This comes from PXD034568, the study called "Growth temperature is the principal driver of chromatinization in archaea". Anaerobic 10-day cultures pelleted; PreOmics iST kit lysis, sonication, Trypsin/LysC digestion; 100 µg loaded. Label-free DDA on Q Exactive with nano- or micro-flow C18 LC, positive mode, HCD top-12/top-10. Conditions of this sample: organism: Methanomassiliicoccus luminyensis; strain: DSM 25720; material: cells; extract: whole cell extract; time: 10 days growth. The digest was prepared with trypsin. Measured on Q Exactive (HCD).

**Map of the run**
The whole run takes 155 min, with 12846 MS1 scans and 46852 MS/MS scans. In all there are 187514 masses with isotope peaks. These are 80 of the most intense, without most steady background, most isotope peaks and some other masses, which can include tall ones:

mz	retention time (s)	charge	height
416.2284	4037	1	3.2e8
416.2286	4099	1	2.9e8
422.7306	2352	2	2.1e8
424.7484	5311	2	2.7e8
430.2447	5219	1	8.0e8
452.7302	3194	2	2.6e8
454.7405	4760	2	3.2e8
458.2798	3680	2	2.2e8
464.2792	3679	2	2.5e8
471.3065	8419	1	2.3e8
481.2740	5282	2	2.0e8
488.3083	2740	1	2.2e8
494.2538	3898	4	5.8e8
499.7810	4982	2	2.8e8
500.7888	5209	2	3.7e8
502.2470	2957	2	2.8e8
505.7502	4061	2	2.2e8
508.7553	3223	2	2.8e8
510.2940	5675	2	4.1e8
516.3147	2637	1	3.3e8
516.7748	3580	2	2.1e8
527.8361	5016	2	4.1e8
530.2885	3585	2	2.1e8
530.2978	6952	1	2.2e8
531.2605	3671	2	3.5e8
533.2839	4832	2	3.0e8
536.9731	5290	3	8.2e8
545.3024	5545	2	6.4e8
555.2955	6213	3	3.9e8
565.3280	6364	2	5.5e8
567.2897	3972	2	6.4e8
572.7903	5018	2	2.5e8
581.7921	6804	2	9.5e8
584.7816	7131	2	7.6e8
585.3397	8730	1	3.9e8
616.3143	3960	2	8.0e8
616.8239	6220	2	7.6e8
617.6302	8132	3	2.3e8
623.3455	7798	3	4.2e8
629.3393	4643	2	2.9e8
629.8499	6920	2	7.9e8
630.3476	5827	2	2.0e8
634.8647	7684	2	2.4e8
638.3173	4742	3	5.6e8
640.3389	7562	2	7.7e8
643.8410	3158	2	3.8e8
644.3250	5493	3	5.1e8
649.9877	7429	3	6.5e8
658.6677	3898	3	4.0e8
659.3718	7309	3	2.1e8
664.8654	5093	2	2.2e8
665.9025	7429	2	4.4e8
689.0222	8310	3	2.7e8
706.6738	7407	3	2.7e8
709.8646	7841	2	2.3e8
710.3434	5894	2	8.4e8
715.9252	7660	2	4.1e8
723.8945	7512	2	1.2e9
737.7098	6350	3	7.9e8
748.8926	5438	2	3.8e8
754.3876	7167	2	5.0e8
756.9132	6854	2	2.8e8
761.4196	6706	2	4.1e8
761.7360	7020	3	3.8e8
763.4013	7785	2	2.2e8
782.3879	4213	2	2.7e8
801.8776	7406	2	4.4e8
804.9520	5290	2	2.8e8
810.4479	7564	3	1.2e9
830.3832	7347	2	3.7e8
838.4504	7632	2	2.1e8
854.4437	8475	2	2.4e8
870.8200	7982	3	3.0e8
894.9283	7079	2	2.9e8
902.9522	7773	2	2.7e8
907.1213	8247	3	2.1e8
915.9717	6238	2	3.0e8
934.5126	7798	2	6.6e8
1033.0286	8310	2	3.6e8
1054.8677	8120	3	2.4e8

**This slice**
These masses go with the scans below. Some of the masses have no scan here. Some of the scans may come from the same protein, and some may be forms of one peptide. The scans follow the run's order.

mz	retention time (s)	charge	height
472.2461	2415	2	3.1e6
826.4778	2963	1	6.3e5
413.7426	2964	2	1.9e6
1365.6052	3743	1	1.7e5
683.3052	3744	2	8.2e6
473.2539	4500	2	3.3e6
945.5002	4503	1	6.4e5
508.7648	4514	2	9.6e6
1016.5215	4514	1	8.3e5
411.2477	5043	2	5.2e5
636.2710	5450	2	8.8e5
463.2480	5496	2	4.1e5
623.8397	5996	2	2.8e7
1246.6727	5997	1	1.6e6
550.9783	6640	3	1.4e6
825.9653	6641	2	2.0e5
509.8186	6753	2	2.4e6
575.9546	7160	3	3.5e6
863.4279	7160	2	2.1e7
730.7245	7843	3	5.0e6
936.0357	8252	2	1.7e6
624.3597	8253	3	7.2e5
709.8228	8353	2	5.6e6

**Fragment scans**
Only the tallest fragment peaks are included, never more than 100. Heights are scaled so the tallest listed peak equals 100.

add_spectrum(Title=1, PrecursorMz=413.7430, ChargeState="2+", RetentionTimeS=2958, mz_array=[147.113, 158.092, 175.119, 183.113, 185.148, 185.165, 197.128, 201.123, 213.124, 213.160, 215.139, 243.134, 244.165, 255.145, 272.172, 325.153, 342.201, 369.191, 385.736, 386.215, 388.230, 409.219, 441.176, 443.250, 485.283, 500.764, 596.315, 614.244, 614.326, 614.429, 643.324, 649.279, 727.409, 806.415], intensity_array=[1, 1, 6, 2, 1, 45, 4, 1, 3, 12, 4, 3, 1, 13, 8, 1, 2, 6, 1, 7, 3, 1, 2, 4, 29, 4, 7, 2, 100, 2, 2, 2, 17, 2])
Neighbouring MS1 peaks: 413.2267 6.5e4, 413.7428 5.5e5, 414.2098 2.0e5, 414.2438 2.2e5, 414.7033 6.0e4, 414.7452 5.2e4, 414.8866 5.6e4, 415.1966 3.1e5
ID: VIEVNPR
P(correct): 99%
From: Carbamoyl phosphate synthase large chain (carB, R9T5I8, Methanomassiliicoccus intestinalis)
Annotated peaks:
- y5+, 614.326
- a2+, 185.165
- y4+, 485.283
- y6+, 727.409
- y2-NH3+, 255.145
- b2+, 213.160
- y2+, 272.172
- y5-H2O+, 596.315
- y3+, 386.215
- y1+, 175.119
- y3-NH3+, 369.191
- IE-CO internal, 215.139
- IE internal, 243.134
- b3+, 342.201
- y1-NH3+, 158.092

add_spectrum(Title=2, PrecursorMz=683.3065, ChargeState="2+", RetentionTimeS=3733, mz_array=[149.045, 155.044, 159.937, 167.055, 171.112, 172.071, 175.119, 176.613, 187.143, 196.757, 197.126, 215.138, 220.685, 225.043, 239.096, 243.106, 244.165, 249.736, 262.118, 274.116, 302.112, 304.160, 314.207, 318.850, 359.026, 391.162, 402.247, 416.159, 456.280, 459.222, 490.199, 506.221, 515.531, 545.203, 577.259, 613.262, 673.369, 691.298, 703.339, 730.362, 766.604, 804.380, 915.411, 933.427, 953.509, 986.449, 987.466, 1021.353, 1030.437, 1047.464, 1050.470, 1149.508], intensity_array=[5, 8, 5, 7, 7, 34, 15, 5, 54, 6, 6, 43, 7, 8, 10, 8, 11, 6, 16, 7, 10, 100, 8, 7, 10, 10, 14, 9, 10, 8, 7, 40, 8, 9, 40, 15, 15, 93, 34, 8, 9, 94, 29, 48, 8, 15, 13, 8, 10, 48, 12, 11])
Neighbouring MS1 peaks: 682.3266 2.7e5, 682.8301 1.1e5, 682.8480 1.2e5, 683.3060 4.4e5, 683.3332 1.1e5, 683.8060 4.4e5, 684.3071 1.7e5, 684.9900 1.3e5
ID: GNFNELNASDER
P(correct): 99%
From: Replication factor C small subunit (rfcS, A0A8J8TFK4, Candidatus Methanomassiliicoccus)
Annotated peaks:
- y2+, 304.160
- y7+, 804.380
- y6+, 691.298
- y9+, 1047.464
- y8+, 933.427
- y5+, 577.259
- y4+, 506.221
- b2+, 172.071
- y8-H2O+, 915.411
- NF internal, 262.118
- y1+, 175.119
- y9-NH3+, 1030.437
- b3-NH3+, 302.112
- FNE internal, 391.162
- b4-NH3+, 416.159
- b5-NH3+, 545.203
- b2-NH3+, 155.044

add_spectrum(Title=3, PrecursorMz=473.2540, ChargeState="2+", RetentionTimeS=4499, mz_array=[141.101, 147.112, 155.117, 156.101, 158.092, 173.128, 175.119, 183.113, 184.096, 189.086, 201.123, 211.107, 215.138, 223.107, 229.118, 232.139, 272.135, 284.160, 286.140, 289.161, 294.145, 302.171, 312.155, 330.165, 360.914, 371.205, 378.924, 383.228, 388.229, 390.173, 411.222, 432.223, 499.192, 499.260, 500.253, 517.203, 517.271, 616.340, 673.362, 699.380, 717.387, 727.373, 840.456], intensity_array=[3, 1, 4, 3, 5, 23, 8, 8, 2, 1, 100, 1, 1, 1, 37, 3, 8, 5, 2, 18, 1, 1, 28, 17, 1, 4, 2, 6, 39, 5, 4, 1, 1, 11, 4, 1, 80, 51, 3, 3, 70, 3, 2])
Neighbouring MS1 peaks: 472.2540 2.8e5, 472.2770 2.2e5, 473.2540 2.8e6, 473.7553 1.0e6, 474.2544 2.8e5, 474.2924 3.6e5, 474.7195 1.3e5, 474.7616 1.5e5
ID: DLTVEVGGR
P(correct): 99%
From: ABC transporter ATP-binding protein (MMINT_15490, R9T821, Methanomassiliicoccus intestinalis)
Annotated peaks:
- a2+, 201.123
- y5+, 517.271
- y7+, 717.387
- y6+, 616.340
- y4+, 388.229
- b2+, 229.118
- b3-H2O+, 312.155
- y3+, 289.161
- b3+, 330.165
- y5-H2O+, 499.260
- y1+, 175.119
- y3-NH3+, 272.135
- y1-NH3+, 158.092
- b4-H2O+, 411.222
- y4-NH3+, 371.205
- y7-H2O+, 699.380
- y2+, 232.139
- EVG internal, 286.140
- b2-H2O+, 211.107
- LT internal, 215.138
- a3+, 302.171

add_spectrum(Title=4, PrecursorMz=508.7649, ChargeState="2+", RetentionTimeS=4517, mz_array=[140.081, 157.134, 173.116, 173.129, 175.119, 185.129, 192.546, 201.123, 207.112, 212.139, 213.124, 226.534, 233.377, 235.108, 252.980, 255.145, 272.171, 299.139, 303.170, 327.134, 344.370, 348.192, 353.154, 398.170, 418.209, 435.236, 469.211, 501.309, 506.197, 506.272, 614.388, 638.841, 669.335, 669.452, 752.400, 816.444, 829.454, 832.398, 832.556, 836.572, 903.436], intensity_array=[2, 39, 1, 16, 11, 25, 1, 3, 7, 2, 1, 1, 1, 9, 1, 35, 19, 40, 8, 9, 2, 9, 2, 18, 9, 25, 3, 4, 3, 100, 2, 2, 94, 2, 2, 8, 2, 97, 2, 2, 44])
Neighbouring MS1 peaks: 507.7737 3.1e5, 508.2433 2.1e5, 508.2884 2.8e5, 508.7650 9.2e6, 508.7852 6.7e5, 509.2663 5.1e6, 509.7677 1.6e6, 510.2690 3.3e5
ID: LAYYAYPR
P(correct): 99%
From: acetate--CoA ligase (MMINT_01600, R9T891, Methanomassiliicoccus intestinalis)
Annotated peaks:
- y4+, 506.272
- y6+, 832.398
- y5+, 669.335
- y7+, 903.436
- YY-CO internal, 299.139
- a2+, 157.134
- y2-NH3+, 255.145
- b2+, 185.129
- y3+, 435.236
- y2+, 272.171
- AYY internal, 398.170
- y1+, 175.119
- b3+, 348.192
- y3-NH3+, 418.209
- AY internal, 235.108
- YY internal, 327.134
- AY-CO internal, 207.112
- AYYA internal, 469.211

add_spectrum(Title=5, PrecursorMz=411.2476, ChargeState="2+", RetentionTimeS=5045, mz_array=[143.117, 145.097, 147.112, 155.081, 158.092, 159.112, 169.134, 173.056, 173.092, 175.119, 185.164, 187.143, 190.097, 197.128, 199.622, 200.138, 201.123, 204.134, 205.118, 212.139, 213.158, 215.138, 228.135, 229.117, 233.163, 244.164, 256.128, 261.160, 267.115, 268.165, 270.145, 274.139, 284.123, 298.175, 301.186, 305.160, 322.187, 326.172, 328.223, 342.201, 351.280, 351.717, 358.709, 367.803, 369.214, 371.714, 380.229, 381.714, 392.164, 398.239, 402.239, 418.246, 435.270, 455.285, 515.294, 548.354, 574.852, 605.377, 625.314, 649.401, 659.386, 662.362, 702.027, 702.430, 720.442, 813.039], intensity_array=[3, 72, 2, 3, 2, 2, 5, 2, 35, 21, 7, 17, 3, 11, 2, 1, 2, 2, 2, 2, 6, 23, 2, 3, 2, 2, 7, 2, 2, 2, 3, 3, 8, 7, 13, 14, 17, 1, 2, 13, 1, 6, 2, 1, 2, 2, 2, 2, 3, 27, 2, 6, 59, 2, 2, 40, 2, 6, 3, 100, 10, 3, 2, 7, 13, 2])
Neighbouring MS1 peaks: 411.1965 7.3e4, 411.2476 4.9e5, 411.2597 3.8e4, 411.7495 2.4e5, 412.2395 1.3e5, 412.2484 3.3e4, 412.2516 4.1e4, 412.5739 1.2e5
ID: TATLLFR
P(correct): 98%
From: TATA-box-binding protein (tbp, R9TBV6, Methanomassiliicoccus intestinalis)
Annotated peaks:
- y5+, 649.401
- a2+, 145.097
- y3+, 435.270
- y4+, 548.354
- b2+, 173.092
- TL internal, 215.138
- y1+, 175.119
- y2+, 322.187
- TL-CO internal, 187.143
- y2-NH3+, 305.160
- y6+, 720.442
- TL-H2O internal, 197.128
- b3-H2O+, 256.128
- y6-H2O+, 702.430
- y6-H2O++, 351.717
- y3-NH3+, 418.246
- b3+, 274.139
- b2-H2O+, 155.081
- parent-H2O++, 402.239
- TLL internal, 328.223
- y1-NH3+, 158.092
- LF internal, 261.160
- b4-H2O+, 369.214
- LF-CO internal, 233.163

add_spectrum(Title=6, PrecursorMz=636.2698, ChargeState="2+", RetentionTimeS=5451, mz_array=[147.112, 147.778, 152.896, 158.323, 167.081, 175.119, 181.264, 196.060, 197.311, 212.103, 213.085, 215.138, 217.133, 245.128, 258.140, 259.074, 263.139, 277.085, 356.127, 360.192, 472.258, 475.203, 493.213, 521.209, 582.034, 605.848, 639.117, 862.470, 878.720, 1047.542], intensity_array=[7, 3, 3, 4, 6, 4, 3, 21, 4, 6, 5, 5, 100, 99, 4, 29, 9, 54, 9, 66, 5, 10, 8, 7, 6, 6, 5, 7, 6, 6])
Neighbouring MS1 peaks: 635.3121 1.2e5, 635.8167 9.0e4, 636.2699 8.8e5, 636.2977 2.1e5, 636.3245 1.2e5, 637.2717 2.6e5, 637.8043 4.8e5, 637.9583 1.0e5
ID: no confident match

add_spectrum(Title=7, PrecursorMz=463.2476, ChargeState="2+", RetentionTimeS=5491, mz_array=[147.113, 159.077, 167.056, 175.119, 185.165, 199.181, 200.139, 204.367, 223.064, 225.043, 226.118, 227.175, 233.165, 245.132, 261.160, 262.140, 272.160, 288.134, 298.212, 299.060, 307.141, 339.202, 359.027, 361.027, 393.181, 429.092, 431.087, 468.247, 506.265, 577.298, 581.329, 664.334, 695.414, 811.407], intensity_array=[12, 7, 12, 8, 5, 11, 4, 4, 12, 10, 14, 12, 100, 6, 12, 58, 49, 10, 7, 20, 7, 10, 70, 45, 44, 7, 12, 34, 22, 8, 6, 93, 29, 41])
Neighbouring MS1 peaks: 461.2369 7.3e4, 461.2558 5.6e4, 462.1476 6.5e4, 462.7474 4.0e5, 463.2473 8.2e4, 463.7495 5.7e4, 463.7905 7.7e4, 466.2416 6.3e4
ID: LFSALMDK with an M+1 precursor
P(correct): 99%
From: Carbamoyl phosphate synthase large chain (carB, R9T5I8, Methanomassiliicoccus intestinalis)
Annotated peaks:
- a2+, 233.165
- y6+, 664.334
- y2+, 262.140
- SAL internal, 272.160
- y3+, 393.181
- y7+, 811.407
- y4+, 506.265
- y1+, 147.113
- b2+, 261.160
- y5+, 577.298
- SA internal, 159.077
- LM internal, 245.132

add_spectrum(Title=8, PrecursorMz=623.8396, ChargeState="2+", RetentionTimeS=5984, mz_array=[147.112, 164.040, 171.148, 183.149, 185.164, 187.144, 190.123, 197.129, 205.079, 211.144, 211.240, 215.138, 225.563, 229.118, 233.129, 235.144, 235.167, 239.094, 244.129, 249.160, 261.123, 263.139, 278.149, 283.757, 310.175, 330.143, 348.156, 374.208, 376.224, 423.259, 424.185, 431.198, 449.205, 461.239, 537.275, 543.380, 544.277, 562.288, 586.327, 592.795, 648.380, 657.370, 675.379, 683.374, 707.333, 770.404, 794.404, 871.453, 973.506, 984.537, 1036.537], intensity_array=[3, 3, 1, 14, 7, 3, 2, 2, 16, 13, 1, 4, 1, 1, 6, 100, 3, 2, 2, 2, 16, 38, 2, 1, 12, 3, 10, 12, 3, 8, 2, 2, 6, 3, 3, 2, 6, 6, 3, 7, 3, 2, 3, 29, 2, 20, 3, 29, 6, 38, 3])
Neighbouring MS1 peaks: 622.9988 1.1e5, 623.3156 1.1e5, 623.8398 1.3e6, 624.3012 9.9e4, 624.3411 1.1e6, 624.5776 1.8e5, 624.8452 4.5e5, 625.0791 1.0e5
ID: YVITSPYLYK
P(correct): 99%
From: acetate--CoA ligase (MMINT_01600, R9T891, Methanomassiliicoccus intestinalis)
Annotated peaks:
- a2+, 235.144
- y8+, 984.537
- b2+, 263.139
- y5+, 683.374
- y7+, 871.453
- y6+, 770.404
- PY internal, 261.123
- PYL internal, 374.208
- y2+, 310.175
- SPY internal, 348.156
- y3+, 423.259
- PY-CO internal, 233.129
- IT internal, 215.138
- SPYL internal, 461.239
- b3+, 376.224
- y4+, 586.327
- IT-CO internal, 187.144
- y1+, 147.112
- SPY-H2O internal, 330.143
- IT-H2O internal, 197.129

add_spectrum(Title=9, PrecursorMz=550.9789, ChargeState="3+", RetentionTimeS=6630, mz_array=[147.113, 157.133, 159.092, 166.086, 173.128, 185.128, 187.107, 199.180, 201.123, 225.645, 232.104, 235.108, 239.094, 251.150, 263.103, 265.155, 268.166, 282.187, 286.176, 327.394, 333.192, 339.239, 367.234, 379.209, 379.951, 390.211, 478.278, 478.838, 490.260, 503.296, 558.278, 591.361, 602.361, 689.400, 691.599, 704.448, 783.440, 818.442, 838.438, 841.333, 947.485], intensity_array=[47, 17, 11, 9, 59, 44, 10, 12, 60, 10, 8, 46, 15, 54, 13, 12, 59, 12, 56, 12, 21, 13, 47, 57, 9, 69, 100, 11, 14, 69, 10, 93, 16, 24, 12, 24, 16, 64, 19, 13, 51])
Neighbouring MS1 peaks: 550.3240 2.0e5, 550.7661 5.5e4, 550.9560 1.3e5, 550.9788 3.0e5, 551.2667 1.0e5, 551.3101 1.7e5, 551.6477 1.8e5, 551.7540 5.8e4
ID: IHQVLIEESVLGWK
P(correct): 99%
From: Carbamoyl phosphate synthase large chain (carB, R9T5I8, Methanomassiliicoccus intestinalis)
Annotated peaks:
- b4+, 478.278
- b5+, 591.361
- y3+, 390.211
- y4+, 503.296
- y7+, 818.442
- b3+, 379.209
- b2+, 251.150
- y8+, 947.485
- y1+, 147.113
- b6+, 704.448
- y6+, 689.400
- y2+, 333.192
- y5+, 602.361
- imm(W), 159.092
- SV internal, 187.107

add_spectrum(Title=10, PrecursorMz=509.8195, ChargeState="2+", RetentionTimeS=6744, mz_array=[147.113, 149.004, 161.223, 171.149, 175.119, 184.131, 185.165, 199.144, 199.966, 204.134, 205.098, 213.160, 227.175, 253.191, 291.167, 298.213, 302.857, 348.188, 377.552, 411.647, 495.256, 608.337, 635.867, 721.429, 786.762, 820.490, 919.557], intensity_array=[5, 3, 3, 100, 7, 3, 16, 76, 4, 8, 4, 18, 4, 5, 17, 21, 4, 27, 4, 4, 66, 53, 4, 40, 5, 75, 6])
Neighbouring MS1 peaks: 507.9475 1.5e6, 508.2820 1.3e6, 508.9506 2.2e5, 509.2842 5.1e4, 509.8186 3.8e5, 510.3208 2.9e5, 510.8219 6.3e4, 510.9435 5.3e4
ID: VVVLLFGSGK
P(correct): 99%
From: TATA-box-binding protein (tbp, R9TBV6, Methanomassiliicoccus intestinalis)
Annotated peaks:
- a2+, 171.149
- b2+, 199.144
- y8+, 820.490
- y5+, 495.256
- y6+, 608.337
- y7+, 721.429
- y4+, 348.188
- b3+, 298.213
- VL internal, 213.160
- y3+, 291.167
- VL-CO internal, 185.165
- y2+, 204.134
- y9+, 919.557
- y1+, 147.113
- FG internal, 205.098
- LL internal, 227.175

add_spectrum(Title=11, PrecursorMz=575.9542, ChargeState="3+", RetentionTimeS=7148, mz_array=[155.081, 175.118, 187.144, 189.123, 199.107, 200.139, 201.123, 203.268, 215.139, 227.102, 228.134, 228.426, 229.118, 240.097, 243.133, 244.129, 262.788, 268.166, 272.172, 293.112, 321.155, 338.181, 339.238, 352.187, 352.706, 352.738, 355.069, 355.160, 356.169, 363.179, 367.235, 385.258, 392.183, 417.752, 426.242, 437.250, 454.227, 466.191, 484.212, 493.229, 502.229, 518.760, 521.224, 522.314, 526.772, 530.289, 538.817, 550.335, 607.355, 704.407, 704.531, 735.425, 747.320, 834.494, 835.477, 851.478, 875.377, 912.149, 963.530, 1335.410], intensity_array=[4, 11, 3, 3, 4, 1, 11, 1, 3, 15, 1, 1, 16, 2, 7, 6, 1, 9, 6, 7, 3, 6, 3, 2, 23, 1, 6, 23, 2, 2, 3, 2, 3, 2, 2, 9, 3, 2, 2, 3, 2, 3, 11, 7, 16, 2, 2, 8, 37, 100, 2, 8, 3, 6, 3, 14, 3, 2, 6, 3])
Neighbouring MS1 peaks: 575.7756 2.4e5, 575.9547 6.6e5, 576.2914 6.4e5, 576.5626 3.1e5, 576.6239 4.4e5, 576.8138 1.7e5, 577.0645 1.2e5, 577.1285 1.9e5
ID: VEYEPEQFPGLVYR
P(correct): 99%
From: TATA-box-binding protein (tbp, R9TBV6, Methanomassiliicoccus intestinalis) (or a close relative)
Annotated peaks:
- y6+, 704.407
- y5+, 607.355
- PEQ internal, 355.160
- y6++, 352.706
- b2+, 229.118
- EP internal, 227.102
- y7+, 851.478
- b4+, 521.224
- a2+, 201.123
- y1+, 175.118
- y3+, 437.250
- PGL internal, 268.166
- y4+, 550.335
- EY internal, 293.112
- y2+, 338.181
- EP-CO internal, 199.107
- PG internal, 155.081
- y2-NH3+, 321.155
- b6+, 747.320
- b3+, 392.183
- PGLV internal, 367.235
- b7+, 875.377
- a4+, 493.229
- y7++, 426.242
- PEQF internal, 502.229

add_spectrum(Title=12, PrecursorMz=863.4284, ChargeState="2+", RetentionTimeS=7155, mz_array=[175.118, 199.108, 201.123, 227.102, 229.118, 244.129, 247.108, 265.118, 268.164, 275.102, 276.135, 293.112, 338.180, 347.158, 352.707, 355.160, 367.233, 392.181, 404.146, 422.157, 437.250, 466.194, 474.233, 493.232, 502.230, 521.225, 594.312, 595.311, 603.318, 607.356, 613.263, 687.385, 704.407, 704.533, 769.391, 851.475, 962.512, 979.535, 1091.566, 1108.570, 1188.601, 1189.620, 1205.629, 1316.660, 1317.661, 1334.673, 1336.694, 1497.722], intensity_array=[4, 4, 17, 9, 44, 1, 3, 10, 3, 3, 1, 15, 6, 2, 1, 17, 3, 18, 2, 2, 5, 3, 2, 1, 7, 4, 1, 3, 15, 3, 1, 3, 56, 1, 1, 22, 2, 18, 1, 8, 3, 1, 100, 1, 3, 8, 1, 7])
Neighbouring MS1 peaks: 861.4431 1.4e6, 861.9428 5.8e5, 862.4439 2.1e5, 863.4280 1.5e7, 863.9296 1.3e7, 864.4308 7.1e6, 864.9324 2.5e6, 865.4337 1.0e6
The same neutral mass as scan 11, in a different charge state and at about the same time. The peaks in common include scan 11's b3+, b4+, y1+, y2+, y3+, y5+, y6+ and y7+.
ID: VEYEPEQFPGLVYR
P(correct): 99%
From: TATA-box-binding protein (tbp, R9TBV6, Methanomassiliicoccus intestinalis) (or a close relative)
Annotated peaks:
- y10+, 1205.629
- y6+, 704.407
- b2+, 229.118
- y7+, 851.475
- y8+, 979.535
- b3+, 392.181
- PEQ internal, 355.160
- a2+, 201.123
- y10++, 603.318
- EY internal, 293.112
- EY-CO internal, 265.118
- EP internal, 227.102
- y11+, 1334.673
- y9+, 1108.570
- y12+, 1497.722
- PEQF internal, 502.230
- y2+, 338.180
- y3+, 437.250
- y1+, 175.118
- b4+, 521.225
- EP-CO internal, 199.108
- EY-H2O internal, 275.102
- y5+, 607.356
- y6-NH3+, 687.385
- y10-NH3+, 1188.601
- PGL internal, 268.164
- PGLV internal, 367.233
- y8-NH3+, 962.512
- EYE-H2O internal, 404.146
- EYE internal, 422.157
- y11-H2O+, 1316.660
- y10-H2O++, 594.312
- QF internal, 276.135
- a4+, 493.232

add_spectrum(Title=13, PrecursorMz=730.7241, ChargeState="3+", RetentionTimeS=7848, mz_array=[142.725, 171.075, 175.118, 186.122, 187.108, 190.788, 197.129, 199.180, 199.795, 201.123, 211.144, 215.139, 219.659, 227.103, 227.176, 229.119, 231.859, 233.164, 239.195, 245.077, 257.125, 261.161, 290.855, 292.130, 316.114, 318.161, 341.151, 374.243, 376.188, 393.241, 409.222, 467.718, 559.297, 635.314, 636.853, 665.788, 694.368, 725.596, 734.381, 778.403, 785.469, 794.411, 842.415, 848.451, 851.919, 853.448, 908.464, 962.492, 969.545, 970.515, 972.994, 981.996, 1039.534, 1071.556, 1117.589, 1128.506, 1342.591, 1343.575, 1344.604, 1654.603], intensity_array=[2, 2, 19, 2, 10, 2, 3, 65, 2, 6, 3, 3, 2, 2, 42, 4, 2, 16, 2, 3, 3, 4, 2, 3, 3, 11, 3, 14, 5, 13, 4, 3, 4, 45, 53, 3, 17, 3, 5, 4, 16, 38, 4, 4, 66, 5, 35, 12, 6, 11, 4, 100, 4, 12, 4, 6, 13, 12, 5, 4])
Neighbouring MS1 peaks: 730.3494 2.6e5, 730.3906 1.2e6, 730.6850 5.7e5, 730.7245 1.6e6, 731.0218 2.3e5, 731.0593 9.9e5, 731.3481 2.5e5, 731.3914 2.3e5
ID: IIFLDEADALTSDAQAALRR with an M+1 precursor
P(correct): 90%
From: Replication factor C small subunit (rfcS, A0A8J8TFK4, Candidatus Methanomassiliicoccus)
Annotated peaks:
- y18++, 981.996
- y16++, 851.919
- a2+, 199.180
- y12++, 636.853
- b2+, 227.176
- y15++, 794.411
- y17++, 908.464
- y1+, 175.118
- y13++, 694.368
- IF-CO internal, 233.164
- y7+, 785.469
- b3+, 374.243
- y7++, 393.241
- y10-NH3+, 1071.556
- y9-NH3+, 970.515
- LD-CO internal, 201.123
- FLD internal, 376.188
- y18-H2O++, 972.994
- LD internal, 229.119
- IF internal, 261.161
- LT internal, 215.139
- DEA internal, 316.114
- DE internal, 245.077
- LT-H2O internal, 197.129

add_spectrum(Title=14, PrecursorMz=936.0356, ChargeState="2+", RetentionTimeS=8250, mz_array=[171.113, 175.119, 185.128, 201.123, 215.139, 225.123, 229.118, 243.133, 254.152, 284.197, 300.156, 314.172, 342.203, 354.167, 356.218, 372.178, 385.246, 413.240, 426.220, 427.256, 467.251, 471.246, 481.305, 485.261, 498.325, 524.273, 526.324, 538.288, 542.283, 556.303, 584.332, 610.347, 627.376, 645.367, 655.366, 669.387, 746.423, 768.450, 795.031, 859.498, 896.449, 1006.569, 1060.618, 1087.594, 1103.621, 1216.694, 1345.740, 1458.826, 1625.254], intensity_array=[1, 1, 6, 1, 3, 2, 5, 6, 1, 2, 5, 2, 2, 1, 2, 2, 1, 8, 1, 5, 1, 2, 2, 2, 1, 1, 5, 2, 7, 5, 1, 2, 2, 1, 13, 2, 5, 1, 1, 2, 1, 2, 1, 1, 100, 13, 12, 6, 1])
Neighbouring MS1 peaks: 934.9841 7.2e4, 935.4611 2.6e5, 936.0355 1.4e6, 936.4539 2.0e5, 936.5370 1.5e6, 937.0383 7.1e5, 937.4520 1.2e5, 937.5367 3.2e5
ID: LAVELEIPFLTTVQAAR
P(correct): 99%
From: Carbamoyl phosphate synthase large chain (carB, R9T5I8, Methanomassiliicoccus intestinalis)
Annotated peaks:
- y10+, 1103.621
- b6+, 655.366
- y11+, 1216.694
- y12+, 1345.740
- b4+, 413.240
- EL internal, 243.133
- y13+, 1458.826
- b2+, 185.128
- b5+, 526.324
- VE internal, 229.118
- y7+, 746.423
- AVE internal, 300.156
- LT internal, 215.139
- ELE internal, 372.178
- LEI internal, 356.218
- b3+, 284.197
- VEL internal, 342.203
- ELEI internal, 485.261
- y8+, 859.498
- y9+, 1006.569
- VELE internal, 471.246
- EL-H2O internal, 225.123
- AV internal, 171.113
- b7+, 768.450
- y1+, 175.119
- a4+, 385.246
- TV internal, 201.123
- y6+, 645.367
- a5+, 498.325
- ELE-H2O internal, 354.167

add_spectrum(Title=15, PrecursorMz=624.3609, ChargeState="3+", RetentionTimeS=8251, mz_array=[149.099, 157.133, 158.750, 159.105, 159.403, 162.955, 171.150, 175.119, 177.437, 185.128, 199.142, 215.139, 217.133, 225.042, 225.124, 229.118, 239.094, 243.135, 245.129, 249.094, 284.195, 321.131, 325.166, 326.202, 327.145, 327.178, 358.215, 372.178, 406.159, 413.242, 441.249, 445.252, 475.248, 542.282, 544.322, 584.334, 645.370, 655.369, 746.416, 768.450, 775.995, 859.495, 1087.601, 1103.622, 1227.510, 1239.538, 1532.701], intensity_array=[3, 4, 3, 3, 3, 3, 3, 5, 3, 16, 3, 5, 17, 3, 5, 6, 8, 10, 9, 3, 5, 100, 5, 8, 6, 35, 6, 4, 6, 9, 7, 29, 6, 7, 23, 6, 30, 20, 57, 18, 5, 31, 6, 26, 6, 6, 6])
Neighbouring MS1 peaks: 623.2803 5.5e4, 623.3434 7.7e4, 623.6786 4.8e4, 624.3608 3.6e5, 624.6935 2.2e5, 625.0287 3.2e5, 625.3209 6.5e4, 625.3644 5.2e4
The same neutral mass as scan 14, at another charge and at about the same time. Recurring here: scan 14's b4+, b6+, b7+, y1+, y6+, y7+, y8+ and y10+.
ID: LAVELEIPFLTTVQAAR
P(correct): 99%
From: Carbamoyl phosphate synthase large chain (carB, R9T5I8, Methanomassiliicoccus intestinalis)
Annotated peaks:
- y7+, 746.416
- y8+, 859.495
- y6+, 645.370
- y4+, 445.252
- y10+, 1103.622
- y5+, 544.322
- b6+, 655.369
- b7+, 768.450
- PF-CO internal, 217.133
- b2+, 185.128
- EL internal, 243.135
- b4+, 413.242
- PF internal, 245.129
- VE internal, 229.118
- IPF internal, 358.215
- y1+, 175.119
- b3+, 284.195
- LT internal, 215.139
- EL-H2O internal, 225.124
- ELE internal, 372.178
- a2+, 157.133

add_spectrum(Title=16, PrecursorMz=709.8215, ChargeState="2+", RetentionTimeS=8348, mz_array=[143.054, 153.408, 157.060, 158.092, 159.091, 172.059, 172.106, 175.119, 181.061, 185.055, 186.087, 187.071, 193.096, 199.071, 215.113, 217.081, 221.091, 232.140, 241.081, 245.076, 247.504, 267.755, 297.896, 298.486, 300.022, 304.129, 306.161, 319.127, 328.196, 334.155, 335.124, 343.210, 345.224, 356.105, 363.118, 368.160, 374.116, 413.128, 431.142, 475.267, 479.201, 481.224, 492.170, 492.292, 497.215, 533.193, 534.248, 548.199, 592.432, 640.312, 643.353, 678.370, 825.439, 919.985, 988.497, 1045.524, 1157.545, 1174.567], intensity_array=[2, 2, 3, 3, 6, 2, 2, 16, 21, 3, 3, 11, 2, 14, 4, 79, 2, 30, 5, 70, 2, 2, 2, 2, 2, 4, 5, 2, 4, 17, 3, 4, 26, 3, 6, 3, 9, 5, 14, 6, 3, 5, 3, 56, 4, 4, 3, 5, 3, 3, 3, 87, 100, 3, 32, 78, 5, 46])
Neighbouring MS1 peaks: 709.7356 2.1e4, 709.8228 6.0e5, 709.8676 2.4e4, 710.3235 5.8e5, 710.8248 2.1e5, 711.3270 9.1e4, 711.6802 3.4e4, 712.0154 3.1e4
ID: none found

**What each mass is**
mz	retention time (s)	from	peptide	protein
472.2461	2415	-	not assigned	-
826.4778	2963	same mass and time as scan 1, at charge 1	VIEVNPR	carB
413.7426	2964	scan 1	VIEVNPR	carB
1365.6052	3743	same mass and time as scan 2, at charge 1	GNFNELNASDER	rfcS
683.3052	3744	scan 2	GNFNELNASDER	rfcS
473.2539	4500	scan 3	DLTVEVGGR	ABC transporter ATP-binding protein (R9T821)
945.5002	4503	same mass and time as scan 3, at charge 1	DLTVEVGGR	ABC transporter ATP-binding protein (R9T821)
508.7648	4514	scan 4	LAYYAYPR	acetate--CoA ligase (R9T891)
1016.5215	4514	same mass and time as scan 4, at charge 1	LAYYAYPR	acetate--CoA ligase (R9T891)
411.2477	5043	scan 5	TATLLFR	tbp
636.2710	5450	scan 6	not assigned	-
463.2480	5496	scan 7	LFSALMDK with an M+1 precursor	carB
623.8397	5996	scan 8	YVITSPYLYK	acetate--CoA ligase (R9T891)
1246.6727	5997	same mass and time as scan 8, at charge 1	YVITSPYLYK	acetate--CoA ligase (R9T891)
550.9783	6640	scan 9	IHQVLIEESVLGWK	carB
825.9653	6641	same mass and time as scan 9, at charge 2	IHQVLIEESVLGWK	carB
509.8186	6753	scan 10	VVVLLFGSGK	tbp
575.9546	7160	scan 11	VEYEPEQFPGLVYR	tbp (or a close relative)
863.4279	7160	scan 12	VEYEPEQFPGLVYR	tbp (or a close relative)
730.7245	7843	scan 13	IIFLDEADALTSDAQAALRR with an M+1 precursor	rfcS
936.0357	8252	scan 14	LAVELEIPFLTTVQAAR	carB
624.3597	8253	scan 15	LAVELEIPFLTTVQAAR	carB
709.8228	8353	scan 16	not assigned	-

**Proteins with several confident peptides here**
- Scans 1, 7, 9, 14 and 15: 4 peptides of Carbamoyl phosphate synthase large chain (carB, R9T5I8, Methanomassiliicoccus intestinalis). These scans cover residues 201-214, 296-302, 669-676 and 1026-1042 of its 1070 residues.
- Scans 2 and 13: 2 peptides of Replication factor C small subunit (rfcS, A0A8J8TFK4, Candidatus Methanomassiliicoccus). These scans cover residues 67-78 and 103-122 of its 323 residues.
- Scans 4 and 8: 2 peptides of acetate--CoA ligase (MMINT_01600, R9T891, Methanomassiliicoccus intestinalis). These scans cover residues 147-156 and 527-534 of its 572 residues.
- Scans 5, 10, 11 and 12: 3 peptides of TATA-box-binding protein (tbp, R9TBV6, Methanomassiliicoccus intestinalis). These scans cover residues 50-56, 124-137 and 143-152 of its 182 residues. 1 of the peptides could also come from a close relative.